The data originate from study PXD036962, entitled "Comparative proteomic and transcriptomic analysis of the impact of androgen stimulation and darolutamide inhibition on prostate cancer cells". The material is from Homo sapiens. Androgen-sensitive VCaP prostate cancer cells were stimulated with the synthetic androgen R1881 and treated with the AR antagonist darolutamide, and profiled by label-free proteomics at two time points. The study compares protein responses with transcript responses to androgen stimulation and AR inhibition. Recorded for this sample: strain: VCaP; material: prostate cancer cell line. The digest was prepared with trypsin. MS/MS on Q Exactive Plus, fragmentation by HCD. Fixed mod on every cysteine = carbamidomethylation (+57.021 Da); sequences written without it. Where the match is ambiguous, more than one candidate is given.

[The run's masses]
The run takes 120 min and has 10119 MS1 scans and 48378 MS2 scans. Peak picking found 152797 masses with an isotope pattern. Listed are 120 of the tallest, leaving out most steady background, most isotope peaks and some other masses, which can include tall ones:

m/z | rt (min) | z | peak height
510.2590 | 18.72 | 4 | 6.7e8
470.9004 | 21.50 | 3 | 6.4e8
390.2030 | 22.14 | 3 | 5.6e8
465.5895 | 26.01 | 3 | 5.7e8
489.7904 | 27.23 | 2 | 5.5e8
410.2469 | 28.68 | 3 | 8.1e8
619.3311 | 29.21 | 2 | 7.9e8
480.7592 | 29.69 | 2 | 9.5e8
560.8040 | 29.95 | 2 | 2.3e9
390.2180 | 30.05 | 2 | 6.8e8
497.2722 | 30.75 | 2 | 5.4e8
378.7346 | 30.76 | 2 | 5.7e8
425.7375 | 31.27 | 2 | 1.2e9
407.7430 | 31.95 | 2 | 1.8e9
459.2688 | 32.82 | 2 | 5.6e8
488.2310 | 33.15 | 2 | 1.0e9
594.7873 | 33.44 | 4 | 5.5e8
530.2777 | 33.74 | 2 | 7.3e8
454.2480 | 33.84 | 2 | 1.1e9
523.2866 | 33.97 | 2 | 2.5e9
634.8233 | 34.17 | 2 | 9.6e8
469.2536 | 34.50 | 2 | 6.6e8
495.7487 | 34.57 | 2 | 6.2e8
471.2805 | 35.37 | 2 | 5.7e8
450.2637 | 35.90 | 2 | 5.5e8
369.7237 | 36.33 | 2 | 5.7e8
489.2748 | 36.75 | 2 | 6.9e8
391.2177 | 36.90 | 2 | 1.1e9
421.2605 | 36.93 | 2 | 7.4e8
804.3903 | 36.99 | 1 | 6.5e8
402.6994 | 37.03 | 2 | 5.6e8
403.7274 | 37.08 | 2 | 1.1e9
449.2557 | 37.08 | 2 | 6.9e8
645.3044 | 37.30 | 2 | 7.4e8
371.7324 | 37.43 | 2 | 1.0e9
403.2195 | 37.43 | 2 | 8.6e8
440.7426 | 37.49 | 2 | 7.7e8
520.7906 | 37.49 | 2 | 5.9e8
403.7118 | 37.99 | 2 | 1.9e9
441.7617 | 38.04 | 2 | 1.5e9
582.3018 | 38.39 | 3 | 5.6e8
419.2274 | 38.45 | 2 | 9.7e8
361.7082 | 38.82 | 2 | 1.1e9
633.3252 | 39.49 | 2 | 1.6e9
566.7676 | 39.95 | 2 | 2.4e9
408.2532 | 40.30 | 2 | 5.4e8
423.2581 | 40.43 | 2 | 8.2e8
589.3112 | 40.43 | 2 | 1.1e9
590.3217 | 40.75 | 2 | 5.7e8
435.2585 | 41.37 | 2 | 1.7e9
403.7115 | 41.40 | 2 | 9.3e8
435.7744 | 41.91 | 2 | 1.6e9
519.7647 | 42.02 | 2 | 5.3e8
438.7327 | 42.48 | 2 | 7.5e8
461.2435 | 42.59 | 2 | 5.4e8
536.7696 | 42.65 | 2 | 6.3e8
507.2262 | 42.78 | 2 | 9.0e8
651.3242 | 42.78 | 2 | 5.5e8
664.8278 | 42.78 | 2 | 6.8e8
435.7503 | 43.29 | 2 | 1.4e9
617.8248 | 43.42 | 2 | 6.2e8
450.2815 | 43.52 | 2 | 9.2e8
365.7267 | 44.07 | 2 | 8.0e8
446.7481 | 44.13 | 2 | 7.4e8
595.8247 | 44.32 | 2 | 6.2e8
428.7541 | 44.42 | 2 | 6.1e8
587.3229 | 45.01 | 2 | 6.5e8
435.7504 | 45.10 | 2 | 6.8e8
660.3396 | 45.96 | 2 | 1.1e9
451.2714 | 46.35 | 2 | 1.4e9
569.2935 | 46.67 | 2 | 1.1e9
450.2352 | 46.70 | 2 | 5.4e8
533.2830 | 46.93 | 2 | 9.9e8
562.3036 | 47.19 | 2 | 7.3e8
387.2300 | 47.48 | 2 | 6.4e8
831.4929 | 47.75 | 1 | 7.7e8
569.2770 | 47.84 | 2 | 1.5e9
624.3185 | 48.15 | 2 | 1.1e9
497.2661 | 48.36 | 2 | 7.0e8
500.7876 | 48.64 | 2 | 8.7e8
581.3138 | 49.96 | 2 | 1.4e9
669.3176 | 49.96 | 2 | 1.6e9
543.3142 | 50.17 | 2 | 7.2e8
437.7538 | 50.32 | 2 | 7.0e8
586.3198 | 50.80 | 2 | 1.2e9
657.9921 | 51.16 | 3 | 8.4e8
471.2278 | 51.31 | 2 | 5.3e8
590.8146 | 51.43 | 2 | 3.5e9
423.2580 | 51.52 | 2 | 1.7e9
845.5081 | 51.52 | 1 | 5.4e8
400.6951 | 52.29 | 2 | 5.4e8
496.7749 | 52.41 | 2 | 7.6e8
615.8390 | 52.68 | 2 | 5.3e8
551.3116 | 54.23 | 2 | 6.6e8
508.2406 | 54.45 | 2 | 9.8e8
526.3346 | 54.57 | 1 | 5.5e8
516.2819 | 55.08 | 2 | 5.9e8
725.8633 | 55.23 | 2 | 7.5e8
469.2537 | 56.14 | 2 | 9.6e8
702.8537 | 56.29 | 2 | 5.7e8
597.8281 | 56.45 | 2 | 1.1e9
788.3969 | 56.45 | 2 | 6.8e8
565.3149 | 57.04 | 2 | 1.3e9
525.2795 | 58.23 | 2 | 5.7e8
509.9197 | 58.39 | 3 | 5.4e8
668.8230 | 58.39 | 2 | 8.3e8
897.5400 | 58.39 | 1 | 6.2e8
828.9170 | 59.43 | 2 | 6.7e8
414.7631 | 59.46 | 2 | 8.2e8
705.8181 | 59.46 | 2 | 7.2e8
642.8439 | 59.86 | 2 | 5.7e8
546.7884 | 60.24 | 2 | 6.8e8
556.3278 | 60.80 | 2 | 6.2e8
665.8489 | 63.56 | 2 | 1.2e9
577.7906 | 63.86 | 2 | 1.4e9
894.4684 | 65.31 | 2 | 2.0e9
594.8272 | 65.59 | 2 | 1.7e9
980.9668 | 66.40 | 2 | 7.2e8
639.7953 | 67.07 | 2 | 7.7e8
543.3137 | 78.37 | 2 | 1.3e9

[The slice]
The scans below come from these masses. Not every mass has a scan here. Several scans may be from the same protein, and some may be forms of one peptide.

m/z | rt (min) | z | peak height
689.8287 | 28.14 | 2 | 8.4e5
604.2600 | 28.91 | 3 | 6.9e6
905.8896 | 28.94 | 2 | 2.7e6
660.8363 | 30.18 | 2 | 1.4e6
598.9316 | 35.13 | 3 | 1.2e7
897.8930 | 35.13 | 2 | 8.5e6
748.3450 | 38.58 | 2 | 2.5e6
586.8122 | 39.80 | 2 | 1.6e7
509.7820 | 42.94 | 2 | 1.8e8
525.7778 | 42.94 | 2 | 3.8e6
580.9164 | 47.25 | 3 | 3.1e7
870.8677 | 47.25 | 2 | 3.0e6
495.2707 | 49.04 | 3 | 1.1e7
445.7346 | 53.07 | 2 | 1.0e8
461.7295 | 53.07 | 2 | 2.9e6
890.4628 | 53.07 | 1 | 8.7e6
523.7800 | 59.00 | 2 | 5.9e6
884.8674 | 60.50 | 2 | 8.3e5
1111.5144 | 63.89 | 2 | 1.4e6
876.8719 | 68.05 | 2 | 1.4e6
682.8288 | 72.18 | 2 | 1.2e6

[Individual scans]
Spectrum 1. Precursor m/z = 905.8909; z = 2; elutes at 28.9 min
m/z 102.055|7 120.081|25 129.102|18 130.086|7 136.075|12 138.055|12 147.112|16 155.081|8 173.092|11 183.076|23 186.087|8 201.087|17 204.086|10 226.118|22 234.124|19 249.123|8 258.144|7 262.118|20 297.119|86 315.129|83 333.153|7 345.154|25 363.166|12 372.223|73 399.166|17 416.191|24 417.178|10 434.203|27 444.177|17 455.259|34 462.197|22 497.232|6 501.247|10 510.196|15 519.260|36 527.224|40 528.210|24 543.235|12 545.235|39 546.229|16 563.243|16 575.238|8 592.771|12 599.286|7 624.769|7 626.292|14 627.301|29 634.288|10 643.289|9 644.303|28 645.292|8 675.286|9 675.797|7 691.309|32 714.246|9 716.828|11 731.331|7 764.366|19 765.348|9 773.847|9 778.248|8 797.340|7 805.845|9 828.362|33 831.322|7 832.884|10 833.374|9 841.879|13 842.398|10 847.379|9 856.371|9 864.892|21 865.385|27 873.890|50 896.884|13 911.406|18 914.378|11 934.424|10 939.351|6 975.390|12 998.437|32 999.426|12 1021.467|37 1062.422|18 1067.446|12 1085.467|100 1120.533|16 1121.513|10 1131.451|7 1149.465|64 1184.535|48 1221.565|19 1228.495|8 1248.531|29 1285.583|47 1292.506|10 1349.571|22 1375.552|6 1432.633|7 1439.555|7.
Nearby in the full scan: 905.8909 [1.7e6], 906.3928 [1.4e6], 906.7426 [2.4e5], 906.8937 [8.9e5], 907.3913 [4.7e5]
Labelled peaks: y10-CH4SO = 1085.47 | b3-H2O = 297.12 | b3 = 315.13 | y3 = 372.22 | y10 = 1149.47 | precursor-CH4SO++ = 873.89 | y11-CH4SO = 1184.54 | y12-CH4SO = 1285.58 | b5-H2O = 545.24 | y4 = 519.26 | y4-CH4SO = 455.26 | y7 = 828.36 | y9-CH4SO = 998.44 | y6 = 691.31 | y11 = 1248.53 | b6-H2O = 644.30 | a4 = 434.20 | internal-NFT-H2O = 345.15 | imm(F) = 120.08 | b2-H2O = 183.08 | internal-PQ = 226.12 | y12 = 1349.57 | b4 = 462.20 | internal-NF = 262.12 | y7-CH4SO = 764.37 | internal-NF-CO = 234.12 | y1-H2O = 129.10 | y8-CH4SO = 911.41 | y9 = 1062.42 | b2 = 201.09 | b5 = 563.24 | b5-NH3 = 546.23 | y1 = 147.11 | precursor-H2O++ = 896.88 | y8 = 975.39 | internal-NFT = 363.17 | y11-CH4SO++ = 592.77 | y10-CH4SO++ = 543.24 | a2 = 173.09 | b12 = 1292.51 | y5 = 634.29 | y4-H2O = 501.25 | y14-CH4SO++ = 773.85 | y12++ = 675.29 | y14++ = 805.85 | internal-AN = 186.09 | y10++ = 575.24 | b6-NH3 = 645.29 | internal-FT = 249.12 | y10-H2O = 1131.45 | y2-NH3 = 258.14 | y11++ = 624.77 | y1-NH3 = 130.09 | b7-H2O = 731.33 | a1 = 102.06 | b13 = 1439.56 | internal-ANF = 333.15 | y14-NH3++ = 797.34 | b13-CH4SO = 1375.55
Peptide call: EANFTVSSM(+15.99)HGDM(+15.99)PQK
Estimated probability: 99%
Source protein: Eukaryotic initiation factor 4A-III (EIF4A3, P38919)

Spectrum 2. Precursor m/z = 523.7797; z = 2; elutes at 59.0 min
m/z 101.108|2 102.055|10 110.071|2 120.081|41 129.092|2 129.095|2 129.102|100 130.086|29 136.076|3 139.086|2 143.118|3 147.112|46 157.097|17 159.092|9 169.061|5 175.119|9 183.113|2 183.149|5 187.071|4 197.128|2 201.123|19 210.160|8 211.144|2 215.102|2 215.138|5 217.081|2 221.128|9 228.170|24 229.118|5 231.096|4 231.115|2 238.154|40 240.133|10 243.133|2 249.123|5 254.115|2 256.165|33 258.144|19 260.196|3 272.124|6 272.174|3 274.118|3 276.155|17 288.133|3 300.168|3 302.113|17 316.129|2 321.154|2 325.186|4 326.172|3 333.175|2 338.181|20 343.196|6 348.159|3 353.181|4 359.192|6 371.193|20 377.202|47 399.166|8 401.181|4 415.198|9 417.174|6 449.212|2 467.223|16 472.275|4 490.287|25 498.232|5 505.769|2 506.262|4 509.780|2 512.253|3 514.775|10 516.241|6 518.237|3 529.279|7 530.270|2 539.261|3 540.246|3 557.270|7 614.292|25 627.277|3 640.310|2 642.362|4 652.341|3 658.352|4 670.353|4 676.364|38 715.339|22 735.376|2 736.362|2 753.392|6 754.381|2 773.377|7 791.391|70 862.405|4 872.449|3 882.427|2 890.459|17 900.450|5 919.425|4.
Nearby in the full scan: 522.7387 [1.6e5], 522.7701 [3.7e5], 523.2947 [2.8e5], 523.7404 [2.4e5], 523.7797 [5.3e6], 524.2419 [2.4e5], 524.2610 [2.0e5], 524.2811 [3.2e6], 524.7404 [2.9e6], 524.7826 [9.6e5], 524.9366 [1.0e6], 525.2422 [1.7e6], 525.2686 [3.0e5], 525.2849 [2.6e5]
Labelled peaks: a1 = 129.10 | y6 = 791.39 | y3 = 377.20 | y1 = 147.11 | b2-H2O = 238.15 | y5 = 676.36 | b2 = 256.17 | y1-NH3 = 130.09 | y4 = 490.29 | a2 = 228.17 | b3 = 371.19 | y2-H2O = 258.14 | b1 = 157.10 | internal-DW = 302.11 | y7 = 890.46 | y2 = 276.16 | imm(E) = 102.06 | precursor-H2O++ = 514.78 | imm(W) = 159.09 | internal-DWL = 415.20 | b4 = 557.27 | y6-H2O = 773.38 | a4 = 529.28 | internal-DWLT = 516.24 | y3-H2O = 359.19 | b6-H2O = 753.39 | a3 = 343.20 | internal-LT = 215.14 | b7 = 900.45 | a5 = 642.36 | y5-H2O = 658.35 | b3-H2O = 353.18 | internal-VDW = 401.18 | y4-H2O = 472.28 | b5 = 670.35 | internal-TE = 231.10 | y7-H2O = 872.45 | internal-WL = 300.17 | internal-DW-CO = 274.12 | internal-WL-CO = 272.17 | b5-H2O = 652.34 | b4-NH3 = 540.25 | b4-H2O = 539.26 | b7-H2O = 882.43 | b6-NH3 = 754.38 | internal-VD = 215.10 | internal-LT-H2O = 197.13 | imm(K) = 101.11
Peptide call: (+27.99)-KVDWLTEK
Estimated probability: 90%
Source protein: Eukaryotic initiation factor 4A-III (EIF4A3, P38919) (or a close relative)

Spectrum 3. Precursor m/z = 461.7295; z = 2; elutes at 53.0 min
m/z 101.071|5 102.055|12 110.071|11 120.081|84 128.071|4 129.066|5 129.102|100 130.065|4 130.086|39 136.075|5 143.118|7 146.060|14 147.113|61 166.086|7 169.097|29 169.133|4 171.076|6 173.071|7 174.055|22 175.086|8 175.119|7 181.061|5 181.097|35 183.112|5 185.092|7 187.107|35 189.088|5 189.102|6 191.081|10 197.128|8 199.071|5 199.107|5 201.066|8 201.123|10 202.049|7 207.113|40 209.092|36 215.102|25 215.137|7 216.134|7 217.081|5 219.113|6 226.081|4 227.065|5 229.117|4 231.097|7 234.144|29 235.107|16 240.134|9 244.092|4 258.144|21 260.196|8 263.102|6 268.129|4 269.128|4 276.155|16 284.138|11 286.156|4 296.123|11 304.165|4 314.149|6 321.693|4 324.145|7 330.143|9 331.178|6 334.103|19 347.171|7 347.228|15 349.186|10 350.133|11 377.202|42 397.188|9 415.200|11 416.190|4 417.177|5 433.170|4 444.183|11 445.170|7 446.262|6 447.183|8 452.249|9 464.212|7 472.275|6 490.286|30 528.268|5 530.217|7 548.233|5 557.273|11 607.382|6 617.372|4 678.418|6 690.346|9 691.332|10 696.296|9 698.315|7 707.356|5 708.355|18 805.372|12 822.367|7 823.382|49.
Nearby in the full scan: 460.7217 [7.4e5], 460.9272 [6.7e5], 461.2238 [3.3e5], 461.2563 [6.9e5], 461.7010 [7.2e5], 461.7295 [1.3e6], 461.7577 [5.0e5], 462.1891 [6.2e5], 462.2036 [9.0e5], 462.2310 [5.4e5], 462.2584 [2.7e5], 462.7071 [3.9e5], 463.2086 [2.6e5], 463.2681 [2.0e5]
Compared with scan 2, this peptide measures about 124.10 Da lighter. Shared peaks include scan 2's y1, y2, y3 and y4. Moved by the same mass: that scan's b4 to 433.17 (b3 here).
Labelled peaks: y1-H2O = 129.10 | y1 = 147.11 | y6 = 823.38 | y3 = 377.20 | y1-NH3 = 130.09 | a2 = 187.11 | y4 = 490.29 | b2 = 215.10 | y2-H2O = 258.14 | y5 = 708.36 | y2 = 276.16 | y6-H2O = 805.37 | imm(E) = 102.06 | y5-NH3 = 691.33 | y5-H2O = 690.35 | internal-DW(+31.99)L = 447.18 | y4-H2O = 472.28 | internal-DW(+31.99)LT = 548.23 | b3 = 433.17
Peptide call: VDW(+31.99)LTEK
Estimated probability: 90%
Source protein: Eukaryotic initiation factor 4A-III (EIF4A3, P38919) (or a close relative)

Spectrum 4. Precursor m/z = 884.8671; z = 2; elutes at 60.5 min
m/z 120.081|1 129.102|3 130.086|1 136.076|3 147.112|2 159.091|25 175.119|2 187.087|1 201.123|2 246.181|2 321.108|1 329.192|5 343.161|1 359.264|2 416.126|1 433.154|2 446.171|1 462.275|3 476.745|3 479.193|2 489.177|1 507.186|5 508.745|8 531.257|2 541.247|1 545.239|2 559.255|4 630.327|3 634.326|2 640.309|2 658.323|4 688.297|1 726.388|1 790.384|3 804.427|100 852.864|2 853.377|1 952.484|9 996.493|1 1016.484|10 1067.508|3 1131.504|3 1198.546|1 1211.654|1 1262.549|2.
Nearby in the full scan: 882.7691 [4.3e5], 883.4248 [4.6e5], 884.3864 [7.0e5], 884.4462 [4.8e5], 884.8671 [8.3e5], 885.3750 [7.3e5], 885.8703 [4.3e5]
Labelled peaks: imm(W) = 159.09 | y9 = 1016.48 | y9-CH4SO = 952.48 | y9++ = 508.75 | b3 = 507.19 | y3 = 329.19 | imm(Y) = 136.08 | y9-CH4SO++ = 476.75 | y7 = 790.38 | y10 = 1131.50 | y10-CH4SO = 1067.51 | y1 = 175.12 | a3 = 479.19 | precursor-CH4SO++ = 852.86 | y11 = 1262.55 | internal-WMD = 433.15 | y11-CH4SO = 1198.55 | internal-PEGEM(+15.99)K = 688.30 | b3-H2O = 489.18 | b2 = 321.11 | y7-CH4SO = 726.39
Peptide call: (+27.99)-EYWMDPEGEM(+15.99)KPGR
Estimated probability: 85%
Source protein: Activated RNA polymerase II transcriptional coactivator p15 (SUB1, P53999)

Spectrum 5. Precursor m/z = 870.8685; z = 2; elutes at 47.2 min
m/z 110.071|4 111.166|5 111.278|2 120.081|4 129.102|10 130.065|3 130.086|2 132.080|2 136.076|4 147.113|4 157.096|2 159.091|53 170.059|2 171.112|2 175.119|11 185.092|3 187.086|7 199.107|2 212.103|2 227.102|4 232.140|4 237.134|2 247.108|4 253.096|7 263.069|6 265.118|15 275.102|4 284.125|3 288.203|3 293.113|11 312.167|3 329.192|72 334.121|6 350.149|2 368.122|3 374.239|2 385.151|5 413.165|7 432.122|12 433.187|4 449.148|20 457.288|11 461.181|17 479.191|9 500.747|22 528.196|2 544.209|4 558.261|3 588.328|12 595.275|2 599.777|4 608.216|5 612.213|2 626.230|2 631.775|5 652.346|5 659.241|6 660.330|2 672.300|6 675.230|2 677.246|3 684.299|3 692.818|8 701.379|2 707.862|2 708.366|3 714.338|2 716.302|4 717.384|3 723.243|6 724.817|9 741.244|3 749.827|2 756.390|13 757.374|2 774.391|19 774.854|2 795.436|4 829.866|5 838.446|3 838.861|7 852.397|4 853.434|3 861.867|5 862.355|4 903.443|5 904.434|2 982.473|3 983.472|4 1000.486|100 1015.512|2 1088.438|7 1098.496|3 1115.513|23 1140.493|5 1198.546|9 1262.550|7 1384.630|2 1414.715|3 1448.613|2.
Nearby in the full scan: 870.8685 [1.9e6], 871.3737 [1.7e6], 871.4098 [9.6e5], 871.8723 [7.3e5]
Compared with scan 4, this peptide measures about 28.00 Da lighter. Shared peaks include that scan's y1, y3 and y11. Moved by the same mass: that scan's b2 to 293.11, b3 to 479.19.
Labelled peaks: y9 = 1000.49 | y3 = 329.19 | imm(W) = 159.09 | y10 = 1115.51 | y9++ = 500.75 | internal-WM(+15.99)D = 449.15 | y7 = 774.39 | b3-H2O = 461.18 | a2 = 265.12 | y5 = 588.33 | b2 = 293.11 | y4 = 457.29 | y1 = 175.12 | y12++ = 724.82 | b3 = 479.19 | y11-CH4SO = 1198.55 | y12-CH4SO++ = 692.82 | y11 = 1262.55 | internal-PEGE = 413.17 | internal-WM(+15.99) = 334.12 | internal-PEGEMK = 672.30 | internal-M(+15.99)D = 263.07 | b5-H2O = 723.24 | y11++ = 631.78 | b4-H2O = 608.22 | precursor-H2O++ = 861.87 | imm(Y) = 136.08 | y11-CH4SO++ = 599.78 | precursor-NH3++ = 862.36 | internal-PEGEM = 544.21 | y2 = 232.14 | internal-PE = 227.10 | b2-H2O = 275.10 | y12-NH3++ = 716.30 | y9-H2O isotope = 983.47 | y3-NH3 = 312.17 | y9-H2O = 982.47 | y10-NH3 = 1098.50 | internal-PEG = 284.13 | y10++ = 558.26 | internal-YWM(+15.99)D = 612.21 | y12-CH4SO = 1384.63 | internal-YW = 350.15 | b4 = 626.23 | internal-PE-CO = 199.11
Peptide call: EYWM(+15.99)DPEGEMKPGR
Estimated probability: 99%
Source protein: Activated RNA polymerase II transcriptional coactivator p15 (SUB1, P53999)

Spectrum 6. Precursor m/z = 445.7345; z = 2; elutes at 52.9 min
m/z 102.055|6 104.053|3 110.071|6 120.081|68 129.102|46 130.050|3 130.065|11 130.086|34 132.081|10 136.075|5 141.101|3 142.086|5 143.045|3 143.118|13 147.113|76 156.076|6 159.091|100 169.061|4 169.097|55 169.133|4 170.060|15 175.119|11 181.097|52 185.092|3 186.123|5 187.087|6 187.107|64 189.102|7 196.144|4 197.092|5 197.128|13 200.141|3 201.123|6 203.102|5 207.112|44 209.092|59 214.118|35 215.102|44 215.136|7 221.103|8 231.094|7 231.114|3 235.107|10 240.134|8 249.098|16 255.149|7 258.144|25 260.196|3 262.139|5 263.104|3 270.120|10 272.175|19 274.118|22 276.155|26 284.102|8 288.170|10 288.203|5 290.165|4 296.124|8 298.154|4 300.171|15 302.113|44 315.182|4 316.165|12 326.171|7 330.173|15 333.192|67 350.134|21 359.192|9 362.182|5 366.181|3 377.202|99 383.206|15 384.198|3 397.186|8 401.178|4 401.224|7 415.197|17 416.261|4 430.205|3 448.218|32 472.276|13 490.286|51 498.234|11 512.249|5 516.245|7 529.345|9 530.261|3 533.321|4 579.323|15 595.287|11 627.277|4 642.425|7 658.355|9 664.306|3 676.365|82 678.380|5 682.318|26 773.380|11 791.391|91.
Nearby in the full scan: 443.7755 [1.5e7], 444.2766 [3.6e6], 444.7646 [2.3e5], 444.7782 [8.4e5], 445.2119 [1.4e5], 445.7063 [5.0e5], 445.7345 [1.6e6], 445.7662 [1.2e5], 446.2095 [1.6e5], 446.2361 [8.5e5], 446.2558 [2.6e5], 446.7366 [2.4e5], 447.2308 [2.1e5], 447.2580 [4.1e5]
Compared with scan 3, this peptide measures about 31.99 Da lighter. The peaks in common include scan 3's b2, y1, y2, y3 and y4. Shifted by that mass: scan 3's b3 to 401.18, y5 to 676.37, y6 to 791.39.
Labelled peaks: imm(W) = 159.09 | y3 = 377.20 | y6 = 791.39 | y5 = 676.37 | y1 = 147.11 | a2 = 187.11 | y4 = 490.29 | y1-H2O = 129.10 | internal-DW = 302.11 | b2 = 215.10 | y1-NH3 = 130.09 | y2 = 276.16 | y2-H2O = 258.14 | internal-DW-CO = 274.12 | internal-WL-CO = 272.18 | internal-DWL = 415.20 | internal-WL = 300.17 | y5-NH3++ = 330.17 | y4-H2O = 472.28 | y6-H2O = 773.38 | y5-H2O = 658.36 | y3-H2O = 359.19 | internal-DWLT = 516.25 | imm(E) = 102.06 | b2-H2O = 197.09 | b3 = 401.18 | internal-WLTE = 530.26
Peptide call: VDWLTEK
Estimated probability: 99%
Source protein: Eukaryotic initiation factor 4A-III (EIF4A3, P38919) (or a close relative)

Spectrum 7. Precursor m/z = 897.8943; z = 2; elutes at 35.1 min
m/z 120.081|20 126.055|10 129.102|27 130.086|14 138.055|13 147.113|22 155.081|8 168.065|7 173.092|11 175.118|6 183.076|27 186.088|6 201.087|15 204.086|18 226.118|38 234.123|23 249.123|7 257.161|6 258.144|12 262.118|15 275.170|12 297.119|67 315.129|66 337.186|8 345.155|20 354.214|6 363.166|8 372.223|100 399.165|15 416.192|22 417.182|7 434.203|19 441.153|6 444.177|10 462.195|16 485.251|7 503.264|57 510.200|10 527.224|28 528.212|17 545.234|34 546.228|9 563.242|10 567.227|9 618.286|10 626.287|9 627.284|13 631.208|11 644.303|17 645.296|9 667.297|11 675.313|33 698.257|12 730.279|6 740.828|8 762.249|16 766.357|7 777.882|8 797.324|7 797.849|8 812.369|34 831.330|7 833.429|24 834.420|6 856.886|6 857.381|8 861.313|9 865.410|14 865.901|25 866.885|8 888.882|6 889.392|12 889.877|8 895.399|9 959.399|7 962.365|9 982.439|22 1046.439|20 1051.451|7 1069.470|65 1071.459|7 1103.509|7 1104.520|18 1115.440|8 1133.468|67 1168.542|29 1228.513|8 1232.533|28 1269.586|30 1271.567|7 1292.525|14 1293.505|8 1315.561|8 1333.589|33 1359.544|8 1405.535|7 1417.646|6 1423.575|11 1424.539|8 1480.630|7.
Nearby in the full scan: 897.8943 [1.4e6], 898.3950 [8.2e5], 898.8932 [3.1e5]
Compared with scan 1, this peptide measures about 15.99 Da lighter. Recurring here: that scan's b2, b3, b4, b5, b12, y1 and y3. Shifted by that mass: scan 1's b13 to 1423.58, y4 to 503.26, y5 to 618.29, y6 to 675.31, y7 to 812.37.
Labelled peaks: y3 = 372.22 | y10 = 1133.47 | b3-H2O = 297.12 | b3 = 315.13 | y10-CH4SO = 1069.47 | y4 = 503.26 | internal-PQ = 226.12 | y7 = 812.37 | b5-H2O = 545.23 | y6 = 675.31 | y12 = 1333.59 | y12-CH4SO = 1269.59 | y11-CH4SO = 1168.54 | y11 = 1232.53 | b2-H2O = 183.08 | y1-H2O = 129.10 | internal-NF-CO = 234.12 | y9-CH4SO = 982.44 | y1 = 147.11 | imm(F) = 120.08 | internal-NFT-H2O = 345.16 | y9 = 1046.44 | a4 = 434.20 | b6-H2O = 644.30 | b4 = 462.20 | b2 = 201.09 | internal-NF = 262.12 | b12 = 1292.53 | y1-NH3 = 130.09 | y2 = 275.17 | y2-NH3 = 258.14 | b13 = 1423.58 | y12++ = 667.30 | a2 = 173.09 | b5 = 563.24 | y5 = 618.29 | b6-NH3 = 645.30 | y13++ = 740.83 | b12-CH4SO = 1228.51 | y14++ = 797.85 | y12-H2O = 1315.56 | internal-NFT = 363.17 | y4-H2O = 485.25 | b13-H2O = 1405.54 | internal-FT = 249.12 | y8 = 959.40 | precursor-H2O++ = 888.88 | internal-AN = 186.09 | y3-H2O = 354.21 | y2-H2O = 257.16 | internal-HGDM = 441.15
Peptide call: EANFTVSSM(+15.99)HGDMPQK
Estimated probability: 99%
Source protein: Eukaryotic initiation factor 4A-III (EIF4A3, P38919)

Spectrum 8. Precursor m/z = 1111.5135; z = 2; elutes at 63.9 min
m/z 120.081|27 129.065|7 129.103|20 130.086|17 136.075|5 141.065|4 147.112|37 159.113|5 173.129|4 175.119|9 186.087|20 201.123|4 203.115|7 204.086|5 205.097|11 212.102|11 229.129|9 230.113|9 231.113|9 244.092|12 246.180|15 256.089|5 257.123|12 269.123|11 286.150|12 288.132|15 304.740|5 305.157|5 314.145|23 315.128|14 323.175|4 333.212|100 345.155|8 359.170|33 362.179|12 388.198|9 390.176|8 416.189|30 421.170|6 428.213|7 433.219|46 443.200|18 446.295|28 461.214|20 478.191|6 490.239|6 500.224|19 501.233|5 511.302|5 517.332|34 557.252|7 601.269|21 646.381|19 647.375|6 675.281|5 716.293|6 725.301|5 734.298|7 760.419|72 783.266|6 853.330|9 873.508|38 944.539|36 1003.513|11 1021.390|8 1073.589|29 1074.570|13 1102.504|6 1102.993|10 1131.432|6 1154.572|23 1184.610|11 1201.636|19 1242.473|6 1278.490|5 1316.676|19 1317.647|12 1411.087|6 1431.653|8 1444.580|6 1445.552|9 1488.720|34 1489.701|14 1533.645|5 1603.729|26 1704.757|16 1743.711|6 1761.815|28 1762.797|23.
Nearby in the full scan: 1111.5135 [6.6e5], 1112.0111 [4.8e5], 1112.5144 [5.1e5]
Labelled peaks: y3 = 333.21 | y7 = 760.42 | a6 = 433.22 | y8 = 873.51 | y1 = 147.11 | y9 = 944.54 | y5 = 517.33 | y14 = 1488.72 | y10 = 1073.59 | y4 = 446.30 | y17 = 1761.82 | imm(F) = 120.08 | y15 = 1603.73 | b5 = 314.15 | b8-H2O = 601.27 | y1-H2O = 129.10 | b6 = 461.21 | b3 = 186.09 | b7-H2O = 500.22 | y11 = 1201.64 | y6 = 646.38 | y12 = 1316.68 | b6-H2O = 443.20 | y1-NH3 = 130.09 | y2 = 246.18 | internal-NEA = 315.13 | a5 = 286.15 | internal-DQ = 244.09 | b4 = 257.12 | internal-GF = 205.10 | y11-NH3 = 1184.61 | precursor-NH3++ = 1102.99 | a4 = 229.13 | b12 = 1021.39 | b9 = 734.30 | internal-EAIN = 428.21 | b2 = 129.07 | b13-H2O = 1131.43 | internal-FGTD = 421.17 | precursor-H2O++ = 1102.50 | b9-H2O = 716.29 | b16-H2O = 1444.58 | b14 = 1278.49 | internal-IS = 201.12 | internal-IS-CO = 173.13
Peptide call: AGGAGFGTDGDDQEAINEAISVK
Estimated probability: 99%
Source protein: NAD-dependent protein deacetylase sirtuin-1 (SIRT1, Q96EB6)

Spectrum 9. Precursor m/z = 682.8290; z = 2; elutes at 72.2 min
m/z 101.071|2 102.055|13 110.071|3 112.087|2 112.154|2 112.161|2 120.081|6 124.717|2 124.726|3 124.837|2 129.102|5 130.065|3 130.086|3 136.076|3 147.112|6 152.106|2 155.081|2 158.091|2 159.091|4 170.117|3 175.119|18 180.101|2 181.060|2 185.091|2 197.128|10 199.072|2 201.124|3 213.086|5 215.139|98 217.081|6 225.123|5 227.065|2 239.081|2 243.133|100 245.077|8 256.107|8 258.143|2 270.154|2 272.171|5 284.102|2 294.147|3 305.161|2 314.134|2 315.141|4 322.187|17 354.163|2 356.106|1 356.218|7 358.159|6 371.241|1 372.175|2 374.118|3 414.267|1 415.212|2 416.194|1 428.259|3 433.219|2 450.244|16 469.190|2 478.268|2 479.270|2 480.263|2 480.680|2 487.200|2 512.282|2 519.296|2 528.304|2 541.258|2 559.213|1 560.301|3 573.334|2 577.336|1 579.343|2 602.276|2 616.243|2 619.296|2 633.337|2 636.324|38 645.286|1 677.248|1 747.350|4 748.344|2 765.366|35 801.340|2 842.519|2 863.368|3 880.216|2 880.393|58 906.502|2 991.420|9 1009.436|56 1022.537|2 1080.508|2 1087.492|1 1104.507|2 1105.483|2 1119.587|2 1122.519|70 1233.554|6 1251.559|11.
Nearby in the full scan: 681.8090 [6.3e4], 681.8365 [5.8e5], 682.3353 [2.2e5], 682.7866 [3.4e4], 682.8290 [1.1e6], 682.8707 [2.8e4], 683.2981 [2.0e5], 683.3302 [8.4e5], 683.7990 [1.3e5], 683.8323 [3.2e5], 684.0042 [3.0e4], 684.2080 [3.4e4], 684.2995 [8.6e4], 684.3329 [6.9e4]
Labelled peaks: b2 = 243.13 | a2 = 215.14 | y8 = 1122.52 | y6 = 880.39 | y7 = 1009.44 | y4 = 636.32 | y5 = 765.37 | y1 = 175.12 | y2 = 322.19 | y3 = 450.24 | imm(E) = 102.06 | y9 = 1251.56 | y7-H2O = 991.42 | internal-ED = 245.08 | b3 = 356.22 | internal-ED-CO = 217.08 | internal-LED = 358.16 | imm(F) = 120.08 | y9-H2O = 1233.55 | b2-H2O = 225.12 | imm(W) = 159.09 | y5-H2O = 747.35 | internal-EDE = 374.12 | y6-NH3 = 863.37 | internal-ELE-H2O = 354.16 | y8-NH3 = 1105.48 | y3-NH3 = 433.22 | internal-ELED = 487.20 | y1-NH3 = 158.09 | y5-NH3 = 748.34 | y8-H2O = 1104.51 | internal-ELE = 372.18 | y2-NH3 = 305.16 | imm(R-NH3) = 112.09 | internal-ED-H2O = 227.07 | imm(Q) = 101.07 | y4-NH3 = 619.30 | internal-DEWQ = 559.21 | internal-EDE-H2O = 356.11
Peptide call: LELEDEWQFR
Estimated probability: 99%
Source protein: Protein GREB1 (GREB1, Q4ZG55) (or a close relative)

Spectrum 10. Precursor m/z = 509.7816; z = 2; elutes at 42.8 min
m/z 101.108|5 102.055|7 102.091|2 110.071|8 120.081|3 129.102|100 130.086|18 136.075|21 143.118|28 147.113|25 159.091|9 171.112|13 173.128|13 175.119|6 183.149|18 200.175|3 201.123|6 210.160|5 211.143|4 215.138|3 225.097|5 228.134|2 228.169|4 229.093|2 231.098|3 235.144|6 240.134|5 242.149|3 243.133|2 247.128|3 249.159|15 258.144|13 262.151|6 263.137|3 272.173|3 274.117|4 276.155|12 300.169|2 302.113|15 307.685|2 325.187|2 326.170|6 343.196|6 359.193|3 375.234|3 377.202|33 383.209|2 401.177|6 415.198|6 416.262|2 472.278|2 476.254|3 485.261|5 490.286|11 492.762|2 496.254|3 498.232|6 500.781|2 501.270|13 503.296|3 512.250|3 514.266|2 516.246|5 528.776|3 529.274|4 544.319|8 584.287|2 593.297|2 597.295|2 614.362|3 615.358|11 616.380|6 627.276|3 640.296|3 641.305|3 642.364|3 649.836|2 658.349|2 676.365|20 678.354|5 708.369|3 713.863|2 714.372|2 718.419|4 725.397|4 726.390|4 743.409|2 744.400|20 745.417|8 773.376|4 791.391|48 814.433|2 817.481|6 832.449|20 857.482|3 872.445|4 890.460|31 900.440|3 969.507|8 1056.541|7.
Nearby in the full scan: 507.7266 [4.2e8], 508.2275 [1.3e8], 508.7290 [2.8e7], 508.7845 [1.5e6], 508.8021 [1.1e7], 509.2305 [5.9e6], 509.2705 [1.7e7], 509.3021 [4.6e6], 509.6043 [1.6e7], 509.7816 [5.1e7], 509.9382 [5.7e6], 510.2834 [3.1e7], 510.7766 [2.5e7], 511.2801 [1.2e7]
Relative to scan 2, the neutral mass is about 28.00 Da lighter. The peaks in common include that scan's y1, y2, y3, y4, y5, y6 and y7. Shifted by that mass: that scan's b2 to 228.17, b3 to 343.20, b4 to 529.27, b5 to 642.36, b7 to 872.45.
Labelled peaks: y1-H2O = 129.10 | y6 = 791.39 | y3 = 377.20 | y7 = 890.46 | y1 = 147.11 | y5 = 676.37 | y1-NH3 = 130.09 | precursor-NH3++ = 501.27 | y2-H2O = 258.14 | y2 = 276.16 | y4 = 490.29 | imm(W) = 159.09 | imm(E) = 102.06 | internal-DWL = 415.20 | b3-NH3 = 326.17 | b3 = 343.20 | internal-DWLT = 516.25 | a1 = 101.11 | b2-H2O = 210.16 | b2 = 228.17 | b4 = 529.27 | b7 = 872.45 | y6-H2O = 773.38 | b6-H2O = 725.40 | b2-NH3 = 211.14 | a2 = 200.18 | y3-H2O = 359.19 | b4-NH3 = 512.25 | a5 = 614.36 | b5 = 642.36 | b3-H2O = 325.19 | y4-H2O = 472.28 | y5-H2O = 658.35 | b6 = 743.41 | internal-VDWL = 514.27 | precursor-H2O++ = 500.78
Peptide call: KVDWLTEK
Estimated probability: 99%
Source protein: Eukaryotic initiation factor 4A-III (EIF4A3, P38919) (or a close relative)
Looks chimeric with: VAGIESHSELQISR, charge 3, m/z 509.27; its peaks: b2 = 171.11 | y1 = 175.12 | b3 = 228.13 | y2 = 262.15 | y3 = 375.23 | y4 = 503.30 | y5 = 616.38 | y6 = 745.42 | y7 = 832.45 | y8 = 969.51 | y9 = 1056.54

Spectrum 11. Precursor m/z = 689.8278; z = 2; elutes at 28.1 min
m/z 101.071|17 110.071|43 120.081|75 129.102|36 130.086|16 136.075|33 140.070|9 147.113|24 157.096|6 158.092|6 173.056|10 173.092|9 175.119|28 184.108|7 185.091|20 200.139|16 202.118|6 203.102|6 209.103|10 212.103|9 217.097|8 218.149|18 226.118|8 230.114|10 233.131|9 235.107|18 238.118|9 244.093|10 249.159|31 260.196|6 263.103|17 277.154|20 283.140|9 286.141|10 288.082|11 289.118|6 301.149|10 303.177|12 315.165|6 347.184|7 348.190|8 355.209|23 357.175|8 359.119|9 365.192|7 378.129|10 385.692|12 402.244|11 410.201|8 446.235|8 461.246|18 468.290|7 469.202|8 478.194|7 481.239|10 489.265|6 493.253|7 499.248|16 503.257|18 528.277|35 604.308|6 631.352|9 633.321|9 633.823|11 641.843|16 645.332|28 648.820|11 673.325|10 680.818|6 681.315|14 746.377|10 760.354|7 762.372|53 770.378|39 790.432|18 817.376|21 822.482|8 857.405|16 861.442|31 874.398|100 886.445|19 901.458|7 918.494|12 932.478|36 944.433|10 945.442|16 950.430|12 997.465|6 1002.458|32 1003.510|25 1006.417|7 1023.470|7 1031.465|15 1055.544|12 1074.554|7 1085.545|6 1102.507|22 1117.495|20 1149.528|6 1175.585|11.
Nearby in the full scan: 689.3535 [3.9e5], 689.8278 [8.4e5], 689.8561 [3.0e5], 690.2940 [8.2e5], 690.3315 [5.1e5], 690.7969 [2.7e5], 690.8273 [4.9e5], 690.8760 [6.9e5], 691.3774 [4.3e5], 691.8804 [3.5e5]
Labelled peaks: y7 = 770.38 | imm(Y) = 136.08 | a2 = 249.16 | y1 = 175.12 | y11 = 1102.51 | b2 = 277.15 | y4 = 461.25 | imm(Q) = 101.07 | y8 = 857.41 | y10 = 1031.47 | precursor-NH3++ = 681.32 | y2 = 303.18 | y7++ = 385.69 | y9 = 944.43 | y6 = 673.33 | b3 = 348.19 | precursor-H2O++ = 680.82 | y1-NH3 = 158.09
Peptide call: IYASSSPPDTGQR
Estimated probability: 90%
Source protein: 5'-AMP-activated protein kinase subunit gamma-2 (PRKAG2, Q9UGJ0)
Looks chimeric with: TTTAAAVASTGPSSR, charge 2, m/z 689.35; its peaks: b2 = 203.10 | y4 = 446.24 | y5 = 503.26 | y8 = 762.37 | y9 = 861.44 | y10 = 932.48 | y11 = 1003.51 | y12 = 1074.55

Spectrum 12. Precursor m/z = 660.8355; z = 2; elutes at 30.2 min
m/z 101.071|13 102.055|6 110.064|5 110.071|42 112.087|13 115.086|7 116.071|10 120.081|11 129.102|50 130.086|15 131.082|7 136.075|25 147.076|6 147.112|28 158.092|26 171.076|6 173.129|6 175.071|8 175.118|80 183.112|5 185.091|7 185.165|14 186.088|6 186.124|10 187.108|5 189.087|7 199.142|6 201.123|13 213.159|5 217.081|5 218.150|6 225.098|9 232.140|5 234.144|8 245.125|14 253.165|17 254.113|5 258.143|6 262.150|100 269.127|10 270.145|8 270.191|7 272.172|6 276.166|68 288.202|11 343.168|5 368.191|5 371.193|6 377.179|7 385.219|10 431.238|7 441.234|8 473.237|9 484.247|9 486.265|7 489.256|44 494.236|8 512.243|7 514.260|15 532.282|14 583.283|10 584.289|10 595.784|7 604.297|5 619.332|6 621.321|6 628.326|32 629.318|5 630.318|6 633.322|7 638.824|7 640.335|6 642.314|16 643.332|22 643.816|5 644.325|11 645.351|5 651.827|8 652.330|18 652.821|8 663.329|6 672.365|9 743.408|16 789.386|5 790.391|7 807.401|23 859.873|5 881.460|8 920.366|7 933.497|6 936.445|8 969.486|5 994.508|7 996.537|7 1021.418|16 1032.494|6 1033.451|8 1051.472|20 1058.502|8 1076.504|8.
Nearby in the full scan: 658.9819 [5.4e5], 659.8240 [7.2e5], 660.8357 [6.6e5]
Labelled peaks: y1 = 175.12 | y1-NH3 = 158.09 | y7 = 807.40 | y9 = 1051.47 | precursor-NH3++ = 652.33 | b2-NH3 = 253.17 | b4 = 514.26 | y5 = 532.28 | imm(Q) = 101.07 | imm(R-NH3) = 112.09 | imm(F) = 120.08 | b3 = 385.22 | precursor-H2O++ = 651.83 | y8 = 936.45 | y9-H2O = 1033.45 | b9-NH3 = 1058.50 | y10-NH3++ = 595.78 | y4 = 431.24 | b2 = 270.19 | y7-NH3 = 790.39 | a4 = 486.27 | internal-FQT = 377.18 | imm(E) = 102.06 | y10++ = 604.30 | b3-NH3 = 368.19 | y3-NH3 = 343.17 | b6 = 789.39
Peptide call: LRDEFQTANAR
Estimated probability: 99%
Source protein: Protein GREB1 (GREB1, Q4ZG55)

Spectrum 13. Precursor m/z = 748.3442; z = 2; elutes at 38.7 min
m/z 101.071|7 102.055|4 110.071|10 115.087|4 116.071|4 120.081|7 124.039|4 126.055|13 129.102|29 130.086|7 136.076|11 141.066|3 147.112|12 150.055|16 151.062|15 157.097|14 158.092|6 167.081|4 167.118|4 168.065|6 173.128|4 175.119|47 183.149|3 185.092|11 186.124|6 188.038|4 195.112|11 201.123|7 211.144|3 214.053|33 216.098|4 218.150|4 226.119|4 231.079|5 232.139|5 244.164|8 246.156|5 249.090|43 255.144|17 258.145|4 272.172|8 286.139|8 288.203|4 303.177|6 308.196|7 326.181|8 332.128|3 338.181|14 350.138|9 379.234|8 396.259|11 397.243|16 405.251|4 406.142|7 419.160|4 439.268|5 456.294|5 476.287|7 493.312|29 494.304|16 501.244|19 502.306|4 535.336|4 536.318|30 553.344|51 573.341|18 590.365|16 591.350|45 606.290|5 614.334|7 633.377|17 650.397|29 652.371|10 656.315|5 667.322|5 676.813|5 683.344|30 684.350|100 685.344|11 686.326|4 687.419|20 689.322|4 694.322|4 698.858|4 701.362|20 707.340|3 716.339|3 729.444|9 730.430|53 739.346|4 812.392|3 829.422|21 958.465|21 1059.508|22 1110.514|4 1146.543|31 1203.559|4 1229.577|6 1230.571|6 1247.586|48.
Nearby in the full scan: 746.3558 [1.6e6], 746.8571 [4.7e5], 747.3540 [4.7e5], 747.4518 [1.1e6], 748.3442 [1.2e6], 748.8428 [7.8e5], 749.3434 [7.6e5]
Labelled peaks: y10 = 1247.59 | y1 = 175.12 | b2 = 249.09 | y9 = 1146.54 | y5-H2O = 683.34 | y8 = 1059.51 | y7 = 958.47 | y6 = 829.42 | y5 = 701.36 | y3 = 501.24 | y2 = 338.18 | b2-CH4SO = 185.09 | imm(Y) = 136.08 | b3 = 350.14 | b3-CH4SO = 286.14 | imm(Q) = 101.07 | y4 = 614.33 | y1-NH3 = 158.09 | y10-NH3 = 1230.57 | y10-H2O = 1229.58 | b2-H2O = 231.08 | b4-H2O = 419.16 | imm(E) = 102.06 | y6-NH3 = 812.39 | b3-H2O = 332.13 | precursor-CH4SO++ = 716.34
Peptide call: TM(+15.99)TSTEQSLYYR
Estimated probability: 99%
Source protein: Protein GREB1 (GREB1, Q4ZG55)

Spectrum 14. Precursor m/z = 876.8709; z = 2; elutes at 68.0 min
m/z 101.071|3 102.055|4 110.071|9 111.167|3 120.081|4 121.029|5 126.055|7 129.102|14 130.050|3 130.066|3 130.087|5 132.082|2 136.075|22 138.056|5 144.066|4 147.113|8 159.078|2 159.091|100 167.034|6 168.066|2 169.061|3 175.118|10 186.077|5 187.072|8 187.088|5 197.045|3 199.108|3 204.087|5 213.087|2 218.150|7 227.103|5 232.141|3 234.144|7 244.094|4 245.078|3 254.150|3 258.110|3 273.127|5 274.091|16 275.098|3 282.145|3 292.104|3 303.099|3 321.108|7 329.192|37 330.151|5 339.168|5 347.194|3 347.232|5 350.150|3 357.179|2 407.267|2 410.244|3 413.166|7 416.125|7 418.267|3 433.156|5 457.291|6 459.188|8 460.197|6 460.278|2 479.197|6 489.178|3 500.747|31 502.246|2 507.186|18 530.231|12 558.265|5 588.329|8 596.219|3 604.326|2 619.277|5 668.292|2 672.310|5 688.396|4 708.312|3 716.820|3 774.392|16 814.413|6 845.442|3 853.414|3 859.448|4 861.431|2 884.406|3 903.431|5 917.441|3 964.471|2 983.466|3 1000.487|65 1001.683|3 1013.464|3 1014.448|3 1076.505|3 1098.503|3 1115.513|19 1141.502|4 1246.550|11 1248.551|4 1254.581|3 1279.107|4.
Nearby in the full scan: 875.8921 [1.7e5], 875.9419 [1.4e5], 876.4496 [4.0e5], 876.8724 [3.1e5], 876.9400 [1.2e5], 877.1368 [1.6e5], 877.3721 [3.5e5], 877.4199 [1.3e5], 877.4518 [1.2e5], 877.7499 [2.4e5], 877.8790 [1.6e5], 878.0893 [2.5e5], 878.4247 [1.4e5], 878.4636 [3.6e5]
Relative to scan 4, this peptide measures about 15.99 Da lighter. Shared peaks include that scan's b2, b3, y1 and y3. Shifted by that mass, divided by the ion's charge: that scan's y7 to 774.39, y9 to 1000.49, y9++ to 500.75, y10 to 1115.51, y11 to 1246.55.
Labelled peaks: imm(W) = 159.09 | y9 = 1000.49 | y3 = 329.19 | y9++ = 500.75 | imm(Y) = 136.08 | y10 = 1115.51 | b3 = 507.19 | y7 = 774.39 | y11 = 1246.55 | y1 = 175.12 | internal-EG = 187.07 | y5 = 588.33 | b2 = 321.11 | internal-PEGE = 413.17 | y4 = 457.29 | a3 = 479.20 | internal-WMD = 433.16 | y8 = 903.43 | y10++ = 558.27 | internal-PE = 227.10 | imm(E) = 102.06 | internal-EG-H2O = 169.06 | internal-PE-CO = 199.11 | internal-YW = 350.15 | internal-YWMD = 596.22 | b3-H2O = 489.18 | y9-NH3 = 983.47 | y12++ = 716.82 | y12-NH3++ = 708.31 | b2-H2O = 303.10 | a1 = 130.05 | y2 = 232.14 | internal-DP = 213.09
Peptide call: (+27.99)-EYWMDPEGEMKPGR
Estimated probability: 85%
Source protein: Activated RNA polymerase II transcriptional coactivator p15 (SUB1, P53999)

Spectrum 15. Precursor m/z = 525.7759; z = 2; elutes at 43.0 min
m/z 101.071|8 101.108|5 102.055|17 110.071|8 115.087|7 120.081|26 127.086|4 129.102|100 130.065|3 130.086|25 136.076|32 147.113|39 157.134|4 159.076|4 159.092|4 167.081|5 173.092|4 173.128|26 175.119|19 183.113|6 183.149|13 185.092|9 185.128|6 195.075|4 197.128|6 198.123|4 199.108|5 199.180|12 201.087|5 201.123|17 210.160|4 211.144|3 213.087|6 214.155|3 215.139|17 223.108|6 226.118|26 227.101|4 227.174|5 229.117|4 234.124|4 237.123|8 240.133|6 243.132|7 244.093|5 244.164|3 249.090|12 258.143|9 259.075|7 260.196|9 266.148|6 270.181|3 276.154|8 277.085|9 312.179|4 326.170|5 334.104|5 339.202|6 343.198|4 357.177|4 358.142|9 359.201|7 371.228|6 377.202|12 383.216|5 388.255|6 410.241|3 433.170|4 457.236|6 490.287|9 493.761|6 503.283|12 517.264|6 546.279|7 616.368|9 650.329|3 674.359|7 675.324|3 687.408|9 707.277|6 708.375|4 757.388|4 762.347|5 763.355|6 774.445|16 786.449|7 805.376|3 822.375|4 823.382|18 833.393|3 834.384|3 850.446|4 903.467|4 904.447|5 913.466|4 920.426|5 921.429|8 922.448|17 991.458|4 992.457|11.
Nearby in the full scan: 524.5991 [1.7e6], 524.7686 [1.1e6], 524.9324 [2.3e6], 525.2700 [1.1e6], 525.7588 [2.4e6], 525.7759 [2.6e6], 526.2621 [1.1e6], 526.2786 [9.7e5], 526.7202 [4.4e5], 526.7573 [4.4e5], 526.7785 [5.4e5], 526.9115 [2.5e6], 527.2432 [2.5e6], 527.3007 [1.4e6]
Compared with scan 10, this peptide measures about 31.99 Da heavier. Recurring here: that scan's b3, y1, y2, y3 and y4. Moved by the same mass: scan 10's b5 to 674.36, b7 to 904.45, y6 to 823.38, y7 to 922.45.
Labelled peaks: y1-H2O = 129.10 | y1 = 147.11 | y1-NH3 = 130.09 | y6 = 823.38 | y7 = 922.45 | imm(E) = 102.06 | y3 = 377.20 | y4 = 490.29 | y2-H2O = 258.14 | y2 = 276.15 | b5 = 674.36 | precursor-NH3++ = 517.26 | b3-NH3 = 326.17 | b7 = 904.45 | a1 = 101.11 | internal-VDW(+31.99) = 433.17 | b6-H2O = 757.39 | b3 = 343.20 | imm(W) = 159.09 | b2-H2O = 210.16 | b2-NH3 = 211.14 | y6-H2O = 805.38
Peptide call: KVDW(+31.99)LTEK
Estimated probability: 90%
Source protein: Eukaryotic initiation factor 4A-III (EIF4A3, P38919) (or a close relative)

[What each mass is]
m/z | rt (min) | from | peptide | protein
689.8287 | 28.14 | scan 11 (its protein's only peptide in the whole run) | IYASSSPPDTGQR | PRKAG2 (rests on one peptide)
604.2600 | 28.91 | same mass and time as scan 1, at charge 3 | EANFTVSSM(+15.99)HGDM(+15.99)PQK | EIF4A3
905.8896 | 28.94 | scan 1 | EANFTVSSM(+15.99)HGDM(+15.99)PQK | EIF4A3
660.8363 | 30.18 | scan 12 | LRDEFQTANAR | GREB1
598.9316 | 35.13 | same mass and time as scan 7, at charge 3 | EANFTVSSM(+15.99)HGDMPQK | EIF4A3
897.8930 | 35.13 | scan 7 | EANFTVSSM(+15.99)HGDMPQK | EIF4A3
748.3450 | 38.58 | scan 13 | TM(+15.99)TSTEQSLYYR | GREB1
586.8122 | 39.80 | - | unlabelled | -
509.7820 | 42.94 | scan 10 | KVDWLTEK | EIF4A3 (or a close relative)
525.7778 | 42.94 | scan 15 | KVDW(+31.99)LTEK | EIF4A3 (or a close relative)
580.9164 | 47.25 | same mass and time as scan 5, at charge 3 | EYWM(+15.99)DPEGEMKPGR | SUB1
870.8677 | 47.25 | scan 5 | EYWM(+15.99)DPEGEMKPGR | SUB1
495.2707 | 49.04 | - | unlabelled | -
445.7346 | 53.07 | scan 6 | VDWLTEK | EIF4A3 (or a close relative)
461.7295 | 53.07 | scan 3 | VDW(+31.99)LTEK | EIF4A3 (or a close relative)
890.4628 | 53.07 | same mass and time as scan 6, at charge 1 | VDWLTEK | EIF4A3 (or a close relative)
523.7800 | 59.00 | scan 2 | (+27.99)-KVDWLTEK | EIF4A3 (or a close relative)
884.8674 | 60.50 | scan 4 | (+27.99)-EYWMDPEGEM(+15.99)KPGR | SUB1
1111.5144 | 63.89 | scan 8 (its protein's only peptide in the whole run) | AGGAGFGTDGDDQEAINEAISVK | SIRT1 (rests on one peptide)
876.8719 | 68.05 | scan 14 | (+27.99)-EYWMDPEGEMKPGR | SUB1
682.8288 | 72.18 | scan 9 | LELEDEWQFR | GREB1 (or a close relative)

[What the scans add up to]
- Scans 1, 2, 3, 6, 7, 10 and 15: 3 peptides of Eukaryotic initiation factor 4A-III (EIF4A3, P38919). These scans cover residues 289-296 and 299-314 of its 411 residues. 2 of the peptides could also come from a close relative.
- Scans 9, 12 and 13: 3 peptides of Protein GREB1 (GREB1, Q4ZG55). These scans cover residues 1302-1313 and 1916-1936 of its 1949 residues. 1 of the peptides could also come from a close relative.